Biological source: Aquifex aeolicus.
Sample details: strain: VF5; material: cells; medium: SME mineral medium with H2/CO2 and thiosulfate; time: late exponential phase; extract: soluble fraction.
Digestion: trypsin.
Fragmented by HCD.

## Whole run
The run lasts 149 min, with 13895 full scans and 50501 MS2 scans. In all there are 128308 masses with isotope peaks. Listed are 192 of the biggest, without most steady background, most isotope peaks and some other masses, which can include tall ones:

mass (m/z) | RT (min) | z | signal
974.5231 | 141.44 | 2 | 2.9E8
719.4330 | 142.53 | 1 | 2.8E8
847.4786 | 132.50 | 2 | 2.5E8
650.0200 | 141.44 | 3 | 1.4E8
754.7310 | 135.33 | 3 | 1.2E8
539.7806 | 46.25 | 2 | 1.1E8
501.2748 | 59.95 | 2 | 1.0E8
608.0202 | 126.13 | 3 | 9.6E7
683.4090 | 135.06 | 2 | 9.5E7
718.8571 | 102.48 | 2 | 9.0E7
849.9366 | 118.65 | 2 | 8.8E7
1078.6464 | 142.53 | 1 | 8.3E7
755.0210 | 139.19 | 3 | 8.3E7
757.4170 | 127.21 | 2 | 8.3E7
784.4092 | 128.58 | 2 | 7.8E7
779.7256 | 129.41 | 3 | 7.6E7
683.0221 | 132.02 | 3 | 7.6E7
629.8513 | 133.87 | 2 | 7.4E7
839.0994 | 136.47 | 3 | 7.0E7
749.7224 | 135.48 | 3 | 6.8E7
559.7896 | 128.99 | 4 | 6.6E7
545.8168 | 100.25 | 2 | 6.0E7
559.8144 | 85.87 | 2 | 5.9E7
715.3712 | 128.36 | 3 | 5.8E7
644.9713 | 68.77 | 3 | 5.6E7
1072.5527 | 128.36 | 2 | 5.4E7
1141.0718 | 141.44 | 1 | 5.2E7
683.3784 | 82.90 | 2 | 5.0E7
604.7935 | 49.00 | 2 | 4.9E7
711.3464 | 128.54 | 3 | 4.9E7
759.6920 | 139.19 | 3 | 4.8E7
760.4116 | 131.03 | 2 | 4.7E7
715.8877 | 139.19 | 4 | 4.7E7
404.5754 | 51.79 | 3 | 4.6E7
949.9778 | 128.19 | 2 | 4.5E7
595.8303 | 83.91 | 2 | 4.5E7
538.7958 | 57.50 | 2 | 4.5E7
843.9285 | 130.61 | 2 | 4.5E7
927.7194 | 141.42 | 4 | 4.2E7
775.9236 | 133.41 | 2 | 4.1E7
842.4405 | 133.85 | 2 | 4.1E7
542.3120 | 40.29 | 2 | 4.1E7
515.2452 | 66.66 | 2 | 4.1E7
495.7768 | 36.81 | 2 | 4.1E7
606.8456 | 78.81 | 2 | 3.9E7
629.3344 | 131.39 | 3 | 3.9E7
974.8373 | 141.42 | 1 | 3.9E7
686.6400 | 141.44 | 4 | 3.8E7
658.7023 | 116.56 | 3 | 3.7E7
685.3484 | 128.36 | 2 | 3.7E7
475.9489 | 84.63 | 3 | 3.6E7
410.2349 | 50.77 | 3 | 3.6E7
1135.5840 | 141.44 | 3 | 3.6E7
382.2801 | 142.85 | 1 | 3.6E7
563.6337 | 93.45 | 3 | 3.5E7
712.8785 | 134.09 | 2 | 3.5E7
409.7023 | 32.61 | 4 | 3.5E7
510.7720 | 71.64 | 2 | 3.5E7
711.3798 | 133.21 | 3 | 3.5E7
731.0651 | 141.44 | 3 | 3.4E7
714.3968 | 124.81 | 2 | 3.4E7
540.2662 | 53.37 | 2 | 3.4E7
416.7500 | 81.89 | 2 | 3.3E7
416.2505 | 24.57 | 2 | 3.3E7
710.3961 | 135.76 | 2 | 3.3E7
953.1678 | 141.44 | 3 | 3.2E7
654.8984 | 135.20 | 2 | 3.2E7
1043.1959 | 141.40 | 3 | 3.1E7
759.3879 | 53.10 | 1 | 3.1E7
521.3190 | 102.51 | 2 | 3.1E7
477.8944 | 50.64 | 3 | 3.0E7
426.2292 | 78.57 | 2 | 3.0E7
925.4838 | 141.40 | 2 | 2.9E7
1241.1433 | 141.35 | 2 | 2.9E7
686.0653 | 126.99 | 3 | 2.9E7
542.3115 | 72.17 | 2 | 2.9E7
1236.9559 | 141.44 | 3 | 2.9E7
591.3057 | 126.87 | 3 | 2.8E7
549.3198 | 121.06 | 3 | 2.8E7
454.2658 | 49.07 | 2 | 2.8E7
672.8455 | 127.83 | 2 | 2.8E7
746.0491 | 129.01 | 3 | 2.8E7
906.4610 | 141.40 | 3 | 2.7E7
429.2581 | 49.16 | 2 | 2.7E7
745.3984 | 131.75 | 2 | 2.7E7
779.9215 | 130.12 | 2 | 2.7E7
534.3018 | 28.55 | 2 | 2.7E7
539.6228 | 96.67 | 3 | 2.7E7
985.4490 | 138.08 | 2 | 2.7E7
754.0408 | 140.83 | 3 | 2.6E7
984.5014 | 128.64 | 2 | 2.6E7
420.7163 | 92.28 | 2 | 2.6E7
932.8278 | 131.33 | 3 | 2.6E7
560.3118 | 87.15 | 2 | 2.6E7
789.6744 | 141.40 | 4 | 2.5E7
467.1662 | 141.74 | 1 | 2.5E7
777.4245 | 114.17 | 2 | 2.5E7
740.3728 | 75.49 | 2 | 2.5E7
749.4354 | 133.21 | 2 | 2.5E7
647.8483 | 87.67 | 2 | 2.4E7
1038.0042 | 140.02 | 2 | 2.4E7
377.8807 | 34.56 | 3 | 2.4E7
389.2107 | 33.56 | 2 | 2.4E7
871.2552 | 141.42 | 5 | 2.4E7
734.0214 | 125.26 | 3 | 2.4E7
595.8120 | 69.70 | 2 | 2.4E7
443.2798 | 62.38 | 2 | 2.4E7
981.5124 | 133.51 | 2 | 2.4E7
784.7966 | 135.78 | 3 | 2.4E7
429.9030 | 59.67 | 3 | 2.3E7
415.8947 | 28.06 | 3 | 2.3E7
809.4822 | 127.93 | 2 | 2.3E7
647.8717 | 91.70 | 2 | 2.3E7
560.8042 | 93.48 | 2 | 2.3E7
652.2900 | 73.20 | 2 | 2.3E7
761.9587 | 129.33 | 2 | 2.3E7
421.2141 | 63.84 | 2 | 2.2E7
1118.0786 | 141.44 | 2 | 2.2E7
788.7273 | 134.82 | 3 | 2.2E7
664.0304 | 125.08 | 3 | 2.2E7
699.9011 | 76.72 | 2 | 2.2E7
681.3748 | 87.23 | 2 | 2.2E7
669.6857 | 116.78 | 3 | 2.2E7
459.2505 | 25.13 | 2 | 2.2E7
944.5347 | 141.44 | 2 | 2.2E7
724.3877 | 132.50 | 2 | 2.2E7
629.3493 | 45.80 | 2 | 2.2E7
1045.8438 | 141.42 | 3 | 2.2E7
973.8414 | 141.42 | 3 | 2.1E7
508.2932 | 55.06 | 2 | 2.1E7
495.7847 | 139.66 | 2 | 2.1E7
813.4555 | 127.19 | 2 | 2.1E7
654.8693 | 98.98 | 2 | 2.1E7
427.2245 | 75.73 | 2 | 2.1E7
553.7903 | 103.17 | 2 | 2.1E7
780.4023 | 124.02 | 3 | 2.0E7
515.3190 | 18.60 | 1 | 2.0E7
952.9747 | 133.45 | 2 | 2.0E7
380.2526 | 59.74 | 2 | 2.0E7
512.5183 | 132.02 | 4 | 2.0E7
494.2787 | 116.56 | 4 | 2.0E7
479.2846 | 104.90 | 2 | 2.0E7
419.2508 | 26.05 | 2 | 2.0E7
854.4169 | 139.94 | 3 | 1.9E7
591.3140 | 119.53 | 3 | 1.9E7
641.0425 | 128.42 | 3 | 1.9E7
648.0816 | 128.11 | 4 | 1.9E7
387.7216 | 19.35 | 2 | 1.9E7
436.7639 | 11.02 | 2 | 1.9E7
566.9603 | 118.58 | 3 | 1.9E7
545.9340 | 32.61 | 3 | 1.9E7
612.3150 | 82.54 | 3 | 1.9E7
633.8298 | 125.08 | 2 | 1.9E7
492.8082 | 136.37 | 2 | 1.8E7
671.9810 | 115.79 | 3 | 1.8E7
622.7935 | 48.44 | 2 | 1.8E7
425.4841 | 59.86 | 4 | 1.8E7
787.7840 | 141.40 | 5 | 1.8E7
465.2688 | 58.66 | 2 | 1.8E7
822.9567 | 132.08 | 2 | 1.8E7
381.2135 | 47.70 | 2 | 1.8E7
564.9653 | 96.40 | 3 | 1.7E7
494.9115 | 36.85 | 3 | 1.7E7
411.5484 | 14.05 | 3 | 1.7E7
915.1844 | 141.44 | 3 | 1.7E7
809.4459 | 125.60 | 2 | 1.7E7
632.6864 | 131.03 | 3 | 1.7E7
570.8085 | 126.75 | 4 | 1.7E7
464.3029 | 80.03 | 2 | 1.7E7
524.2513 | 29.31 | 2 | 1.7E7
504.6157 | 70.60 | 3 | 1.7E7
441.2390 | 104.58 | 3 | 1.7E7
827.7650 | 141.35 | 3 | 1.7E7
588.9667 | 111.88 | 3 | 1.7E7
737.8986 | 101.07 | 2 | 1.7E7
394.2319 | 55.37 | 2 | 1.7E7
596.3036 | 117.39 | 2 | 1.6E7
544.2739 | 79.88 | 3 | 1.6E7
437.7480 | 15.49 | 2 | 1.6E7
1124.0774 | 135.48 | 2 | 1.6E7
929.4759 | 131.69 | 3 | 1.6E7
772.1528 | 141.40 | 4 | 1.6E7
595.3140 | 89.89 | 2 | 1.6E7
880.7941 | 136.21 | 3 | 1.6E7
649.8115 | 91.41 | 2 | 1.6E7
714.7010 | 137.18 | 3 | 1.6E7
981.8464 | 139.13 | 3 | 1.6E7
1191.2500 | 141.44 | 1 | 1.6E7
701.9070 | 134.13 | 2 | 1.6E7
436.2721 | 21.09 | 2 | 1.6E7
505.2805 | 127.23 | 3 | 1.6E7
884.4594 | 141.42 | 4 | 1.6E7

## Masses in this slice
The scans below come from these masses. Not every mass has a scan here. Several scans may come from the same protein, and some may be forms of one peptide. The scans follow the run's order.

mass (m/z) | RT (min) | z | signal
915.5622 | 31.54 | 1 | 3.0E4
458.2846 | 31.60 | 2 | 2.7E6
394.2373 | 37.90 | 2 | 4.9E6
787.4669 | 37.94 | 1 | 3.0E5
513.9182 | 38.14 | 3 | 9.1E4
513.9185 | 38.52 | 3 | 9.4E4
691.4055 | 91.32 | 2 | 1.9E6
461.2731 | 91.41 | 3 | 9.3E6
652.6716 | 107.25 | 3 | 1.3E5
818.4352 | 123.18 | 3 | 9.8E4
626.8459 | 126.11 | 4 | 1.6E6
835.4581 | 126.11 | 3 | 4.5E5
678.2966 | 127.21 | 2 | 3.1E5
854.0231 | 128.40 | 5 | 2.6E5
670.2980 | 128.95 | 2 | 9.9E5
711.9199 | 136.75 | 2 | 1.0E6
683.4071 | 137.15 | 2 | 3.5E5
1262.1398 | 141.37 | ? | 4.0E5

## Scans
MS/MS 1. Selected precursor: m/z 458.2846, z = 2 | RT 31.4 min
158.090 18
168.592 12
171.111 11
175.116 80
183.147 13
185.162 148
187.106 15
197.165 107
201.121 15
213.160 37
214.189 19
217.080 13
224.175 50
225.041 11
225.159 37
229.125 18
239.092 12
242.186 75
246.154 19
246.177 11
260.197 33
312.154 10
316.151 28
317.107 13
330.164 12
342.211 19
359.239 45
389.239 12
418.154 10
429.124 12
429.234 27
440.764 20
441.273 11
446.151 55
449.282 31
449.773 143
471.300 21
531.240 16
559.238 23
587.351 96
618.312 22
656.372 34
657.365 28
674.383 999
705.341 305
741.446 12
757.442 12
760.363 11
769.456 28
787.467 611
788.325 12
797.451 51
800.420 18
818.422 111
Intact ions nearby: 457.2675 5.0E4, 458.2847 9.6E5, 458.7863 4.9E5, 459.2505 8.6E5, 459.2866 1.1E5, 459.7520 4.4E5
Best match: KLSEVIAR
Posterior probability: 99%
Interpreted peaks: y6 (674.38); y7 (787.47); parent-NH3(2+) (449.77); y5 (587.35); y1 (175.12); b2 (242.19); b2-H2O (224.18); y3 (359.24); b2-NH3 (225.16); y6-H2O (656.37); parent-H2O(2+) (449.28); y7-H2O (769.46); y6-NH3 (657.37); internal SEV (316.15); internal LSEV (429.23); a2 (214.19); y2 (246.15); y3-NH3 (342.21); y2-NH3 (229.13); y1-NH3 (158.09); internal LS (201.12); internal SE (217.08); internal LSE (330.16); b7 (741.45); internal LSE-H2O (312.15)
Apparently also in the isolation window: VLSNDEIK, 2+, precursor 459.25. Ions: b2 (213.16); y2 (260.20); y3 (389.24); y5 (618.31); y6 (705.34); y7 (818.42)

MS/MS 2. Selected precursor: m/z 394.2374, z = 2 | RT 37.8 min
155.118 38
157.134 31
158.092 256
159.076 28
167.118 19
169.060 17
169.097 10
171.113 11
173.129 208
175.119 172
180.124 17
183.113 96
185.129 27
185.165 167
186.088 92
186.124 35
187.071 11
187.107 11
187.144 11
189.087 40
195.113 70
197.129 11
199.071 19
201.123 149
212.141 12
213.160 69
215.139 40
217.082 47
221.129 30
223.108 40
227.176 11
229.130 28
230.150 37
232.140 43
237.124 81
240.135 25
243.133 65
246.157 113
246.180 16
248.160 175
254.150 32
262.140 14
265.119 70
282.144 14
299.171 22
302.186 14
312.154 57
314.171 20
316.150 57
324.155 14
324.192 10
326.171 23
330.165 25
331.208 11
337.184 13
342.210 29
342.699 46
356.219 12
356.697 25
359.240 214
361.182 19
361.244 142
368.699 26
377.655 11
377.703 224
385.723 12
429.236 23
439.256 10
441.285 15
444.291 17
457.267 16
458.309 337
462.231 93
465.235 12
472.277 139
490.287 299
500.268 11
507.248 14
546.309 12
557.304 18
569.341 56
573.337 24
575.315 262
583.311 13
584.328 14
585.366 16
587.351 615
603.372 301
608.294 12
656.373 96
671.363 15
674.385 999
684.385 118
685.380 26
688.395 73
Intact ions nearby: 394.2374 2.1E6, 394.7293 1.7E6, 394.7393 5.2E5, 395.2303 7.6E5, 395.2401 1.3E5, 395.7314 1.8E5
Compared with scan 1, this peptide measures about 128.09 Da lighter. Recurring here: scan 1's y1, y2, y3, y5 and y6.
Best match: LSEVIAR
Posterior probability: 98%
Interpreted peaks: y6 (674.39); y5 (587.35); y4 (458.31); y1-NH3 (158.09); y3 (359.24); a2 (173.13); y1 (175.12); internal VI-CO (185.17); b2 (201.12); y2 (246.16); b2-H2O (183.11); y6-H2O (656.37); internal VI (213.16); internal SEV (316.15); b3-H2O (312.15); y5-H2O (569.34); internal SE (217.08); internal SE-CO (189.09); internal IA-CO (157.13); y3-NH3 (342.21); y2-NH3 (229.13); internal IA (185.13); b3 (330.17); b4 (429.24); internal SE-H2O (199.07); y4-NH3 (441.29); parent-NH3(2+) (385.72)
Apparently also in the isolation window: NALELTK, 2+, precursor 394.73. Ions: b2 (186.09); y2 (248.16); b3 (299.17); y3 (361.24); y4 (490.29); y5 (603.37)

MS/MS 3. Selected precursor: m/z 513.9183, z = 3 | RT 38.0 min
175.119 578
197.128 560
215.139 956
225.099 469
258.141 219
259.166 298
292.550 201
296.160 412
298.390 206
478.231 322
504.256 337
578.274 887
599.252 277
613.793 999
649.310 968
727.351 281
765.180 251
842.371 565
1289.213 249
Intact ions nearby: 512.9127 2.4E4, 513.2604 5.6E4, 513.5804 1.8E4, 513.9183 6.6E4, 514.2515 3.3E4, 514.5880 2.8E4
Best match: EIAAAEIDKD(cam)DHR
Posterior probability: 25%
Close rivals: EIAAAEIDKDD(cam)HR, 25%; EIAAAEIDKDDH(cam)R, 20%
Positional isomers that this scan does not fully resolve.
Interpreted peaks under the best match: y10(2+) (613.79); y11(2+) (649.31); a2 (215.14); y9(2+) (578.27); y1 (175.12); y6 (842.37); b3-H2O (296.16); y7(2+) (478.23); y5 (727.35); y4 (599.25)

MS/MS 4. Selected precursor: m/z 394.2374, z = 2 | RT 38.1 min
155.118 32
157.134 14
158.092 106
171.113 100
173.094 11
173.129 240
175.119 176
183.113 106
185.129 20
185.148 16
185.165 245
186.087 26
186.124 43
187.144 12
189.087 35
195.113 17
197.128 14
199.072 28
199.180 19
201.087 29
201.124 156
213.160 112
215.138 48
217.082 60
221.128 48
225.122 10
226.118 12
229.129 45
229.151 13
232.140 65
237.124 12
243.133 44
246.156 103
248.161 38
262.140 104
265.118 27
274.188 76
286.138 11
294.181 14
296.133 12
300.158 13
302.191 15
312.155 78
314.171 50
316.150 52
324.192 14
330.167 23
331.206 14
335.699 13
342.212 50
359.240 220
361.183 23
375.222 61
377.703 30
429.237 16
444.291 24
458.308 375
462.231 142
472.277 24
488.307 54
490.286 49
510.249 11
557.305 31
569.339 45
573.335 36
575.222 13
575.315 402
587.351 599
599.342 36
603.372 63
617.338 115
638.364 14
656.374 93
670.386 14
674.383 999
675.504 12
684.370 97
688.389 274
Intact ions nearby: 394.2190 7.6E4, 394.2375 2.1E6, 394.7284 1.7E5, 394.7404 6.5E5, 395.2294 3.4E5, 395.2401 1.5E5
Same precursor as scan 2 and at about the same time. The peaks in common include that scan's b3, b4, y1, y2, y3, y4, y5 and y6.
Best match: LSEVIAR
Posterior probability: 98%
Interpreted peaks: y6 (674.38); y5 (587.35); y4 (458.31); internal VI-CO (185.17); a2 (173.13); y3 (359.24); y1 (175.12); b2 (201.12); internal VI (213.16); b2-H2O (183.11); y1-NH3 (158.09); y2 (246.16); y6-H2O (656.37); b3-H2O (312.16); internal SE (217.08); internal SEV (316.15); y3-NH3 (342.21); y5-H2O (569.34); y2-NH3 (229.13); internal SE-CO (189.09); internal SE-H2O (199.07); b3 (330.17); internal IA (185.13); b4 (429.24); y5(2+) (294.18); internal IA-CO (157.13)

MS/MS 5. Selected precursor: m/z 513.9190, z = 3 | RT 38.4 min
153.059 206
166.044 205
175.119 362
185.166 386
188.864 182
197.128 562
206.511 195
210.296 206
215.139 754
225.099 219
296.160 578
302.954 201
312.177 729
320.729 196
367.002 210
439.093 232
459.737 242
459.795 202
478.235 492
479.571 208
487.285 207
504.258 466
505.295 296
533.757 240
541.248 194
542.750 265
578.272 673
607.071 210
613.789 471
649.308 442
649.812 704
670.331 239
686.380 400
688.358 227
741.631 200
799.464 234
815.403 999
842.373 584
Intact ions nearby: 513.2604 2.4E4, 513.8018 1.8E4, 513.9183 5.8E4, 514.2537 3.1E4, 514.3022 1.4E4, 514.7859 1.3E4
Best match: EIAAAEID(cam)KDDHR
Posterior probability: 55%
Close rivals: EIAAAEIDKD(cam)DHR, 10%; EIAAAEIDKDD(cam)HR, 10%
Positional isomers that this scan does not fully resolve.
Interpreted peaks under the best match: a2 (215.14); y2 (312.18); y9(2+) (578.27); y6 (842.37); b3-H2O (296.16); y7(2+) (478.24); y10(2+) (613.79); y11(2+) (649.31); y1 (175.12); y8(2+) (542.75); y5 (670.33)

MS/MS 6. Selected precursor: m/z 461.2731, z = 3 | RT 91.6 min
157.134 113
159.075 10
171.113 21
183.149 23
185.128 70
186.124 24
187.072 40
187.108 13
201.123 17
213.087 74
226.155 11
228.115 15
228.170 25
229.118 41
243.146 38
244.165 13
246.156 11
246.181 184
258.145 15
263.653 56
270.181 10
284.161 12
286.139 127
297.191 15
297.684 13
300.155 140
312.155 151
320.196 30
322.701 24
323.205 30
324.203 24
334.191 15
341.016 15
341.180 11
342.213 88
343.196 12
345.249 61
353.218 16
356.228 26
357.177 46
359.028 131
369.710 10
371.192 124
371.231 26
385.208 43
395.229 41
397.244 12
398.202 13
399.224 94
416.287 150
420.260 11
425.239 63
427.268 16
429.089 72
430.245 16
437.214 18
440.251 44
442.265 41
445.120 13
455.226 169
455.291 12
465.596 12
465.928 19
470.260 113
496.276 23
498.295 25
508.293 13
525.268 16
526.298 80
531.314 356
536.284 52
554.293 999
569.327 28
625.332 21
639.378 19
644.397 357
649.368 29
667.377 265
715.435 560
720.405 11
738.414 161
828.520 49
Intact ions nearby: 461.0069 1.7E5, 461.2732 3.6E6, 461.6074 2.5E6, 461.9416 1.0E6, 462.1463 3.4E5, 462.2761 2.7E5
Best match: GGKPDVLALDAVVK
Posterior probability: 99%
Interpreted peaks: b6 (554.29); y7 (715.44); y6 (644.40); y5 (531.31); b7 (667.38); y2 (246.18); b5 (455.23); b8 (738.41); internal PDV (312.16); y4 (416.29); internal ALD (300.16); internal DAV (286.14); internal ALDA (371.19); internal LA-CO (157.13); internal DVLA (399.22); a6 (526.30); internal PD (213.09); internal LA (185.13); internal PDVL (425.24); y3 (345.25); b6-H2O (536.28); y8 (828.52); internal KPDV (440.25); internal DAVV (385.21); y13(3+) (442.27); internal LD (229.12); internal DA (187.07); b3 (243.15); b7-H2O (649.37); y2-H2O (228.17); y6(2+) (322.70); internal GK (186.12); internal PDVLA (496.28); internal AV (171.11); a7 (639.38); b5-H2O (437.21); internal LD-CO (201.12); b5(2+) (228.12); b7(2+) (334.19); internal GKPD (398.20); y9-H2O(2+) (455.29); b8-H2O (720.41); internal KP (226.16); internal KPD (341.18); internal DA-CO (159.08); internal AVV (270.18); b8(2+) (369.71)

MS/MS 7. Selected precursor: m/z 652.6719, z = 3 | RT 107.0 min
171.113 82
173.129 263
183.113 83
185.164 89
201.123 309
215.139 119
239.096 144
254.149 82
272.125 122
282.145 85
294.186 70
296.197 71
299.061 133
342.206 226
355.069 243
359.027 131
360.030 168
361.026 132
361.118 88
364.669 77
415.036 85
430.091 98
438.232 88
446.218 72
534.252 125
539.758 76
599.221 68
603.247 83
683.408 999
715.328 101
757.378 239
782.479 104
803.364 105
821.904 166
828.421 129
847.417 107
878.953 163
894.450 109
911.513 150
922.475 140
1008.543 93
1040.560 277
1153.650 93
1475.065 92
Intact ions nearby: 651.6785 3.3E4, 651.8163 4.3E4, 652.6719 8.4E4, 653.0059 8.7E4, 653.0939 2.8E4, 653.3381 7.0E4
Best match: LSLEGGMDIEEVPPDKVK
Posterior probability: 90%
Interpreted peaks: y6 (683.41); b2 (201.12); y9 (1040.56); a2 (173.13); y14(2+) (757.38); y6(2+) (342.21); y15(2+) (821.90); y8 (911.51); b16-NH3(2+) (847.42); b8 (803.36); y7 (782.48); y10 (1153.65); internal PPDK (438.23); internal GGMD (361.12); b2-H2O (183.11); b3-H2O (296.20)

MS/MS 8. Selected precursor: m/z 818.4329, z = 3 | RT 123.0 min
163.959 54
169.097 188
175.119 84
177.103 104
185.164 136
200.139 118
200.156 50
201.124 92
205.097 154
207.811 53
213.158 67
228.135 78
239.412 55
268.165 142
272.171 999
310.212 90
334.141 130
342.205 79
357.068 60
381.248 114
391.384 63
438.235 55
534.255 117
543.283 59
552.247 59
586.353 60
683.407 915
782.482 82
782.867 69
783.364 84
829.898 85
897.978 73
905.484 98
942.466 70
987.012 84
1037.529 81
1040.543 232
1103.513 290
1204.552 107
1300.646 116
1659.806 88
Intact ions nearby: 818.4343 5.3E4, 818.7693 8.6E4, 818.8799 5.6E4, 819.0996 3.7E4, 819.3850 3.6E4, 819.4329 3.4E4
Compared with scan 7, the neutral mass is about 497.28 Da heavier. Shared peaks include that scan's y6, y6(2+) and y7. Shifted by that mass: scan 7's b8 to 1300.65 (b13 here).
Best match: APVLTLSLEGGM(ox)DIEEVPPDKVK
Posterior probability: 90%
Interpreted peaks: y6 (683.41); b2 (169.10); b3 (268.17); b13 (1300.65); b4 (381.25); internal PVL (310.21); y15(2+) (829.90); y7 (782.48); y6(2+) (342.21); y5 (586.35); internal PPDK (438.24)

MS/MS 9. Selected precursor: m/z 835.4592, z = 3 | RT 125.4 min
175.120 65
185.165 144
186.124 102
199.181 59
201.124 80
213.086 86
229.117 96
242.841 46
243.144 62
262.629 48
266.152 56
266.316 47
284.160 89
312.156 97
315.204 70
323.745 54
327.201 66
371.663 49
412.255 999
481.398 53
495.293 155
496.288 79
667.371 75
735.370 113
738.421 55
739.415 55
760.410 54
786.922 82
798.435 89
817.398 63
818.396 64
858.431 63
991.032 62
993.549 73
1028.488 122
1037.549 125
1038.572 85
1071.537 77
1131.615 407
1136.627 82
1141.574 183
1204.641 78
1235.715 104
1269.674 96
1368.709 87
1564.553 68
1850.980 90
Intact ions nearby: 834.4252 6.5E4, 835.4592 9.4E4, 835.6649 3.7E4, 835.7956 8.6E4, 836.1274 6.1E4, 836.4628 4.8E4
Compared with scan 6, the neutral mass is about 1122.56 Da heavier. The peaks in common include scan 6's b3, b7 and b8.
Best match: GGKPDVLALDAVVKIDDDASIPPAK
Posterior probability: 90%
Interpreted peaks: y4 (412.26); y22(2+) (1131.62); y11 (1141.57); b11 (1037.55); y10 (1028.49); b13 (1235.72); internal GK (186.12); internal PDV (312.16); internal LD (229.12); y12 (1269.67); y8 (798.44); internal PD (213.09); b12 (1136.63); y2-NH3 (201.12); b7 (667.37); y3 (315.20); b3 (243.14); internal PPA (266.15); b8 (738.42)

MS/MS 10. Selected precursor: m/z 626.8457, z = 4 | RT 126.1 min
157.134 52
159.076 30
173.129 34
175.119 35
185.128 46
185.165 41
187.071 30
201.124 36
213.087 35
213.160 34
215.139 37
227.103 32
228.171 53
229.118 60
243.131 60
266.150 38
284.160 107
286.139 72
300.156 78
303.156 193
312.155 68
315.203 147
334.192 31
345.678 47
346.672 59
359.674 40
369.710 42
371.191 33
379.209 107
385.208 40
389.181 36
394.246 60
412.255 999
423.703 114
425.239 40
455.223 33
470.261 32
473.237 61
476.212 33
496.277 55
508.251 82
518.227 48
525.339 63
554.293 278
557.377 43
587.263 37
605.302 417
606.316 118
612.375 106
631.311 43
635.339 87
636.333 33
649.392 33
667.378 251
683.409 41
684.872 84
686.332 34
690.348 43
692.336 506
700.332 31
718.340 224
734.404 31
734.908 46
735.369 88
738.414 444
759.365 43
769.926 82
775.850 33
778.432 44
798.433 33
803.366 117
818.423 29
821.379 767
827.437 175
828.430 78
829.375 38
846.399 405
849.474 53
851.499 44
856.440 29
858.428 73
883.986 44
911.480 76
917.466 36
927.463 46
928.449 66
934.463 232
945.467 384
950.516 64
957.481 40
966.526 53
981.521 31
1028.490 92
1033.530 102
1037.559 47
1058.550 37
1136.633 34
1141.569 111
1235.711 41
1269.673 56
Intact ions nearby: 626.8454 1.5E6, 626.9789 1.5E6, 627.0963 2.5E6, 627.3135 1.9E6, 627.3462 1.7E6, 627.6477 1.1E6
Same neutral mass as scan 9, at another charge. Shared peaks include that scan's b11, b12, y3, y4, y8, y10, y11 and y12.
Best match: GGKPDVLALDAVVKIDDDASIPPAK
Posterior probability: 99%
Interpreted peaks: y4 (412.26); b8 (738.41); b6 (554.29); b7 (667.38); y16(2+) (827.44); y3 (315.20); y11 (1141.57); y6 (612.38); y10 (1028.49); y12(2+) (635.34); y13(2+) (684.87); y15(2+) (769.93); internal ALD (300.16); b18(2+) (911.48); internal DAV (286.14); internal PDV (312.16); y5 (525.34); y4-H2O (394.25); y12 (1269.67); internal PDVLA (496.28); b10 (966.53); b11 (1037.56); y14(2+) M+1 (734.91); y17(2+) (883.99); b9 (851.50); b8(2+) (369.71); y7 (683.41); internal PDVL (425.24); internal DAVV (385.21); internal PPA (266.15); y2-NH3 (201.12); b12 (1136.63); y8 (798.43); internal ALDA (371.19); b5 (455.22); y14(2+) (734.40); b20-H2O(2+) (981.52); b7(2+) (334.19)

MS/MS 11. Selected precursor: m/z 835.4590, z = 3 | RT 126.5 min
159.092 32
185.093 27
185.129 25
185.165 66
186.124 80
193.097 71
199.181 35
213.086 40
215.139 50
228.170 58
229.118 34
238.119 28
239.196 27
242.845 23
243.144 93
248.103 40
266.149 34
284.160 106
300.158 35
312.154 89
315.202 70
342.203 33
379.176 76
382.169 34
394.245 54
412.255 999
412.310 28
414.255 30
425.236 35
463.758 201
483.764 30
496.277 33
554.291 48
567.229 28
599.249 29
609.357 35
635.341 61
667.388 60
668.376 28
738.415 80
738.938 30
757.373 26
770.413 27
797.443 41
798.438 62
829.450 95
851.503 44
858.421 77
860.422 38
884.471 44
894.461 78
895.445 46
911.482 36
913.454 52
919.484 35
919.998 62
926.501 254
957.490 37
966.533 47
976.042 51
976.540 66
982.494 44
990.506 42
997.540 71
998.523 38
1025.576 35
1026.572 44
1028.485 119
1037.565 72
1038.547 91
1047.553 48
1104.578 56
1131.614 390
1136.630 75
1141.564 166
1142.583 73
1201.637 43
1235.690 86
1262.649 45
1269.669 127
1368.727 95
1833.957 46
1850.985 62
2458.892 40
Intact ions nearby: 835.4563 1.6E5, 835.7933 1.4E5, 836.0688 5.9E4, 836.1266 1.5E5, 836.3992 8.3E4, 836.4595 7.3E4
Same precursor as scan 9. Shared peaks include scan 9's b13, y3, y4, y8, y10, y11, y12 and y22(2+).
Best match: GGKPDVLALDAVVKIDDDASIPPAK
Posterior probability: 99%
Interpreted peaks: y4 (412.26); y22(2+) (1131.61); y11 (1141.56); y12 (1269.67); y10 (1028.49); parent-H2O(3+) (829.45); y13 (1368.73); b3 (243.14); b21-NH3(2+) (1038.55); internal PDV (312.15); b13 (1235.69); internal GK (186.12); b8 (738.42); b12 (1136.63); b11 (1037.57); y3 (315.20); y19(2+) M+1 (976.54); y8 (798.44); y12(2+) (635.34); b7 (667.39); internal VK (228.17); y4-H2O (394.25); y9 (913.45); y19(2+) (976.04); b6 (554.29); b10 (966.53); y9-H2O (895.45); b9 (851.50); b20(2+) (990.51); y23(3+) (797.44); internal PD (213.09); b18(2+) (911.48); y18(2+) (919.48); y20(2+) (1025.58); b13-H2O(2+) (609.36); internal PDVL (425.24); internal PPA (266.15); internal LD (229.12); y7(2+) (342.20); internal PDVLA (496.28); b15(2+) (738.94); b10(2+) (483.76); internal PD-CO (185.09); internal LA (185.13)

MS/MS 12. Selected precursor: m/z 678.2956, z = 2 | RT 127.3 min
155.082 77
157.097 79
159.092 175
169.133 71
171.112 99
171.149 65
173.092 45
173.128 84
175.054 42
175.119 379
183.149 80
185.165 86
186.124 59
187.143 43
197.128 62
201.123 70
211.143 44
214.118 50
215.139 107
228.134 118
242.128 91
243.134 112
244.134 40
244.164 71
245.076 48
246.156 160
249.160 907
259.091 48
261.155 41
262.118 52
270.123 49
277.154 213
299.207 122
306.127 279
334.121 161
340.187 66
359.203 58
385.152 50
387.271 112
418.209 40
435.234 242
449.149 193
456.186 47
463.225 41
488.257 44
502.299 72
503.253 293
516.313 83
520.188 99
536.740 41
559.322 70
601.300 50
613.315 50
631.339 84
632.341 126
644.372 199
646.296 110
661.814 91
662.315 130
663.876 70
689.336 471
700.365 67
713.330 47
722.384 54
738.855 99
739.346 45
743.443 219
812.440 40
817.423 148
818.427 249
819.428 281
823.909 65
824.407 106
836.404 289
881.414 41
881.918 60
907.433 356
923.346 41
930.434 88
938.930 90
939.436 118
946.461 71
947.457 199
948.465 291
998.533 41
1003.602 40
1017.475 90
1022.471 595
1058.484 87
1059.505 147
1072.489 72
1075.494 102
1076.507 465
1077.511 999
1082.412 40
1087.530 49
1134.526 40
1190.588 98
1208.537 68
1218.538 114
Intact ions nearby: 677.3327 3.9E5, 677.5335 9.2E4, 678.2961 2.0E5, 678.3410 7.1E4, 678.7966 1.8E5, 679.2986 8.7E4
Best match: M(ox)WDAFWGAEAR
Posterior probability: 99%
Interpreted peaks: y9 (1022.47); y6 (689.34); y1 (175.12); y8 (907.43); y5 (503.25); y7 (836.40); a2 (306.13); b3 (449.15); Imm-W (159.09); b2 (334.12); y2 (246.16); parent-CH4SO(2+) (646.30); b4 (520.19); y10 (1208.54); b3-CH4SO (385.15); b2-CH4SO (270.12); b4-CH4SO (456.19)

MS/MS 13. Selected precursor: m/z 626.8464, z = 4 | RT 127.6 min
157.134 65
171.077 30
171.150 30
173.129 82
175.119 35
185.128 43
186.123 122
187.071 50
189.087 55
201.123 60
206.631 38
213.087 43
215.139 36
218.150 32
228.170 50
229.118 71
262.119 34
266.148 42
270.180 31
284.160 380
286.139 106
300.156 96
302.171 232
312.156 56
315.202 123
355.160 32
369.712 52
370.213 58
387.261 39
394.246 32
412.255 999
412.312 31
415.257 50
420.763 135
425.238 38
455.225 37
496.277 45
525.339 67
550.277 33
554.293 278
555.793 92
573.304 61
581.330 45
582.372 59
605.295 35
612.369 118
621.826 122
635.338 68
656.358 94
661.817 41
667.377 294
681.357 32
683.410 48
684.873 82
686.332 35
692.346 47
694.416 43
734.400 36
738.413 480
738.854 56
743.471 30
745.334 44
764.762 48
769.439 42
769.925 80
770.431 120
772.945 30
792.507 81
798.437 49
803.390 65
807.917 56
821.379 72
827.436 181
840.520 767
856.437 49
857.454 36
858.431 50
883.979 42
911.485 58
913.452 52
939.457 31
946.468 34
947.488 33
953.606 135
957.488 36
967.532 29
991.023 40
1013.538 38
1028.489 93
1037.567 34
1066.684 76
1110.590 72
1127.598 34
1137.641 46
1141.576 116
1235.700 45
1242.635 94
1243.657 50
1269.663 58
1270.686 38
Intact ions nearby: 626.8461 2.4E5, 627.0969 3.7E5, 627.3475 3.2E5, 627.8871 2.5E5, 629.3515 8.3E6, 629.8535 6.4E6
The same neutral mass as scan 9, at another charge, but 2 min later. Shared peaks include that scan's b11, b13, y3, y4, y8, y10, y11 and y12.
Best match: GGKPDVLALDAVVKIDDDASIPPAK
Posterior probability: 99%
Interpreted peaks: y4 (412.26); b8 (738.41); b7 (667.38); b6 (554.29); y16(2+) (827.44); y3 (315.20); internal GK (186.12); y15(2+) M+1 (770.43); y6 (612.37); y11 (1141.58); internal DAV (286.14); internal ALD (300.16); y10 (1028.49); y13(2+) (684.87); y15(2+) (769.93); internal LD (229.12); y12(2+) (635.34); y5 (525.34); internal LA-CO (157.13); y2-NH3 (201.12); b18(2+) (911.49); y12 (1269.66); internal PDV (312.16); b8(2+) (369.71); internal DA (187.07); internal VK (228.17); y8 (798.44); y7 (683.41); b13 (1235.70); internal PDVLA (496.28); internal PD (213.09); internal LA (185.13); y17(2+) (883.98); internal PPA (266.15); y4(2+) (206.63); internal PDVL (425.24); b5 (455.23); y14(2+) (734.40); b11 (1037.57); y2 (218.15); y4-H2O (394.25); internal AVV (270.18); y19-NH3(2+) (967.53)

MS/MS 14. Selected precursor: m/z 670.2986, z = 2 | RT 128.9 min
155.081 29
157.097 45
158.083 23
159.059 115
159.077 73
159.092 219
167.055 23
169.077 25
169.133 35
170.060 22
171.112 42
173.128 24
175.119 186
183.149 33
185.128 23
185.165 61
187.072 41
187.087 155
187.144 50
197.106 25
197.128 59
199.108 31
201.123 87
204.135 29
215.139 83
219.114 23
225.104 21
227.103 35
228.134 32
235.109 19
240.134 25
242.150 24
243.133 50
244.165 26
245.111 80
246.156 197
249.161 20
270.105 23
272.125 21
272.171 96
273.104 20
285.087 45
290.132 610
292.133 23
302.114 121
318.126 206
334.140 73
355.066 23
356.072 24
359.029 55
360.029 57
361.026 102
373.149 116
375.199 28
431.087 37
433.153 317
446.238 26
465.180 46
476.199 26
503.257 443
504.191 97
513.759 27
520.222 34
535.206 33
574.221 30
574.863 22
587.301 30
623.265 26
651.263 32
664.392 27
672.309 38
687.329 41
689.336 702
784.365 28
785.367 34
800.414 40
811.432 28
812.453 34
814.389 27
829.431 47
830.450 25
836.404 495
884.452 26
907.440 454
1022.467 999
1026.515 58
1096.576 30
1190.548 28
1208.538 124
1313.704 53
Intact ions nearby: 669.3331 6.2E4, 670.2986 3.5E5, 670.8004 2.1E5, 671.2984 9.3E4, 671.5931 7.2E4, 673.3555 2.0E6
Compared with scan 12, this peptide measures about 15.99 Da lighter. Shared peaks include scan 12's y1, y2, y5, y6, y7, y8, y9 and y10. Shifted by that mass: scan 12's b2 to 318.13, b3 to 433.15, b4 to 504.19.
Best match: MWDAFWGAEAR
Posterior probability: 99%
Interpreted peaks: y9 (1022.47); y6 (689.34); a2 (290.13); y7 (836.40); y8 (907.44); y5 (503.26); b3 (433.15); Imm-W (159.09); b2 (318.13); y2 (246.16); y1 (175.12); y10 (1208.54); internal WD (302.11); internal WDA (373.15); b4 (504.19); internal DA-CO (159.08); internal DAF (334.14); internal DA (187.07); y6-NH3 (672.31); internal WDAF (520.22); b5 (651.26); y3 (375.20); y10-H2O (1190.55); a4 (476.20); a5 (623.27); y4 (446.24); internal AF (219.11); internal AEA (272.13)

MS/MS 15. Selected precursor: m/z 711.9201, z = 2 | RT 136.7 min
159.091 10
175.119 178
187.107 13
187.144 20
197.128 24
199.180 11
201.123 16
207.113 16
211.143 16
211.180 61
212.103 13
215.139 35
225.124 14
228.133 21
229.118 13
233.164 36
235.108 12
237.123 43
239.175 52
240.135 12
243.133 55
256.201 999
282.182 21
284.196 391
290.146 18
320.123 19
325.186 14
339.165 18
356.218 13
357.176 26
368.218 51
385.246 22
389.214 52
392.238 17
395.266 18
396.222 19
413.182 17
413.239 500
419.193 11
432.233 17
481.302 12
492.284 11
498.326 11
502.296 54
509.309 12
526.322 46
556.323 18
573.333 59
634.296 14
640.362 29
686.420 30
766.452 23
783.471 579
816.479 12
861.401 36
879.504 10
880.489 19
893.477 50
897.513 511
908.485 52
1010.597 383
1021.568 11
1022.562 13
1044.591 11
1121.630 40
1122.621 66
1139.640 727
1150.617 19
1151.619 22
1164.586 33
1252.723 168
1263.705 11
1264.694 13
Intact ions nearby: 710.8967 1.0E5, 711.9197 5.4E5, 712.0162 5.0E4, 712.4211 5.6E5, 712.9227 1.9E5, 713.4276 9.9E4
Best match: (cam)-LLEINPLAIVDR
Posterior probability: 85%
Interpreted peaks: a2 (256.20); y10 (1139.64); y7 (783.47); y8 (897.51); b3 (413.24); b2 (284.20); y9 (1010.60); y1 (175.12); y11 (1252.72); y10-NH3 (1122.62); y5 (573.33); internal LE (243.13); y4 (502.30); y3 (389.21); b4 (526.32); y10-H2O (1121.63); internal LE-CO (215.14); y6 (686.42); b5 (640.36); internal EIN (357.18); a3 (385.25); internal PLA (282.18); internal IN (228.13); y8-NH3 (880.49); internal NPLA (396.22); y2 (290.15); internal EIN-H2O (339.17); internal PLAI (395.27); y7(2+) (392.24); internal PL (211.14); internal LE-H2O (225.12); internal INP (325.19); internal LEI (356.22); internal NP (212.10); a4 (498.33); y8-H2O (879.50)

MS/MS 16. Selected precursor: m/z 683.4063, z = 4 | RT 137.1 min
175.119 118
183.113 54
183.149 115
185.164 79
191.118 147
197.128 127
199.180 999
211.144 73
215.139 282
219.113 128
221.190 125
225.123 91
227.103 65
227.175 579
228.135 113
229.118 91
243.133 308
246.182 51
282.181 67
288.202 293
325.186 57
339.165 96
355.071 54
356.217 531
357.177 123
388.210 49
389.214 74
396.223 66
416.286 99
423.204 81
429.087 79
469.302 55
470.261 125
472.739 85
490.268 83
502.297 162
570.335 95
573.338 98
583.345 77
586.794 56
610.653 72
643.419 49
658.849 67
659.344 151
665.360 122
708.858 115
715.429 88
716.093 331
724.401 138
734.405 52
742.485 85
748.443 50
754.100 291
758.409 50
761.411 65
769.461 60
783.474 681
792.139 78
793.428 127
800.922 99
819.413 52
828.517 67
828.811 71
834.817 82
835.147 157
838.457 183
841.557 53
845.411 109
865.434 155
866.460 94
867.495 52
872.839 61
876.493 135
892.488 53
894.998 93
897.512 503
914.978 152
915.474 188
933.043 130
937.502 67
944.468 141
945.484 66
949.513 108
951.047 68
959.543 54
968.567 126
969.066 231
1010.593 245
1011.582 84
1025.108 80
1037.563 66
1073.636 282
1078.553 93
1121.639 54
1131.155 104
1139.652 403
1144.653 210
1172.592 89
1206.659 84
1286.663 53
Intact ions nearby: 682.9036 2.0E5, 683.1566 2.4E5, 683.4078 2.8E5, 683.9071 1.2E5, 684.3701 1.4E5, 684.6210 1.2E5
Best match: LLEINPLAIVDRGGKPDVLALDAVVK via the M+2 peak
Posterior probability: 99%
Interpreted peaks: a2 (199.18); b2 (227.18); b3 (356.22); y11 (1139.65); y21(3+) (716.09); y22(3+) (754.10); y21(2+) (1073.64); y19(2+) M+1 (969.07); y24(3+) M+1 (835.15); y17(2+) (876.49); y18(2+) (933.04); y19(2+) (968.57); internal LEIN (470.26); internal EIN (357.18); y4 (416.29); internal EIN-H2O (339.17); y11(2+) (570.34); y7 (715.43); y24(3+) (834.82); y20(2+) (1025.11); b5 (583.35); b18(2+) (951.05); internal PLA (282.18); y8 (828.52); internal NPLA (396.22); y15(2+) (769.46); internal INP (325.19); b4 (469.30); y17-H2O(2+) (867.50); y2 (246.18)

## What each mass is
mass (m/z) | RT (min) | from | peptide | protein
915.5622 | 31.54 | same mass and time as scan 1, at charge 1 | KLSEVIAR | sucC1
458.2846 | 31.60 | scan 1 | KLSEVIAR | sucC1
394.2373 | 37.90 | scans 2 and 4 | LSEVIAR | sucC1
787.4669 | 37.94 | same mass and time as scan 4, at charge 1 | LSEVIAR | sucC1
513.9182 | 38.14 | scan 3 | EIAAAEIDKD(cam)DHR (only a guess) | sucC1, if the peptide is right
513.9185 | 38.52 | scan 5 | EIAAAEID(cam)KDDHR (uncertain) | sucC1, if the peptide is right
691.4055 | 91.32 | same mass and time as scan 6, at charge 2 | GGKPDVLALDAVVK | sucC1
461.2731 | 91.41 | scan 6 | GGKPDVLALDAVVK | sucC1
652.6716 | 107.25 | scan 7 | LSLEGGMDIEEVPPDKVK | sucC1
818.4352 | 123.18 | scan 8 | APVLTLSLEGGM(ox)DIEEVPPDKVK | sucC1
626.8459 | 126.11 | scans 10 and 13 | GGKPDVLALDAVVKIDDDASIPPAK | sucC1
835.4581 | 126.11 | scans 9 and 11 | GGKPDVLALDAVVKIDDDASIPPAK | sucC1
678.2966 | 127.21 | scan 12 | M(ox)WDAFWGAEAR | sucC1
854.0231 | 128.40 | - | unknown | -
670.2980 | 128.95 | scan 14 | MWDAFWGAEAR | sucC1
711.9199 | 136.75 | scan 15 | (cam)-LLEINPLAIVDR | sucC1
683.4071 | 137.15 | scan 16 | LLEINPLAIVDRGGKPDVLALDAVVK via the M+2 peak | sucC1
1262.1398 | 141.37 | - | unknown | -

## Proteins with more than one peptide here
- Scans 1, 2, 4, 6, 7, 8, 9, 10, 11, 12, 13, 14, 15 and 16: 9 peptides of Succinyl-CoA ligase beta subunit (sucC1, O67330). These scans cover residues 113-135 and 169-224 of its 436 residues. Scans 3 and 5 may belong here too.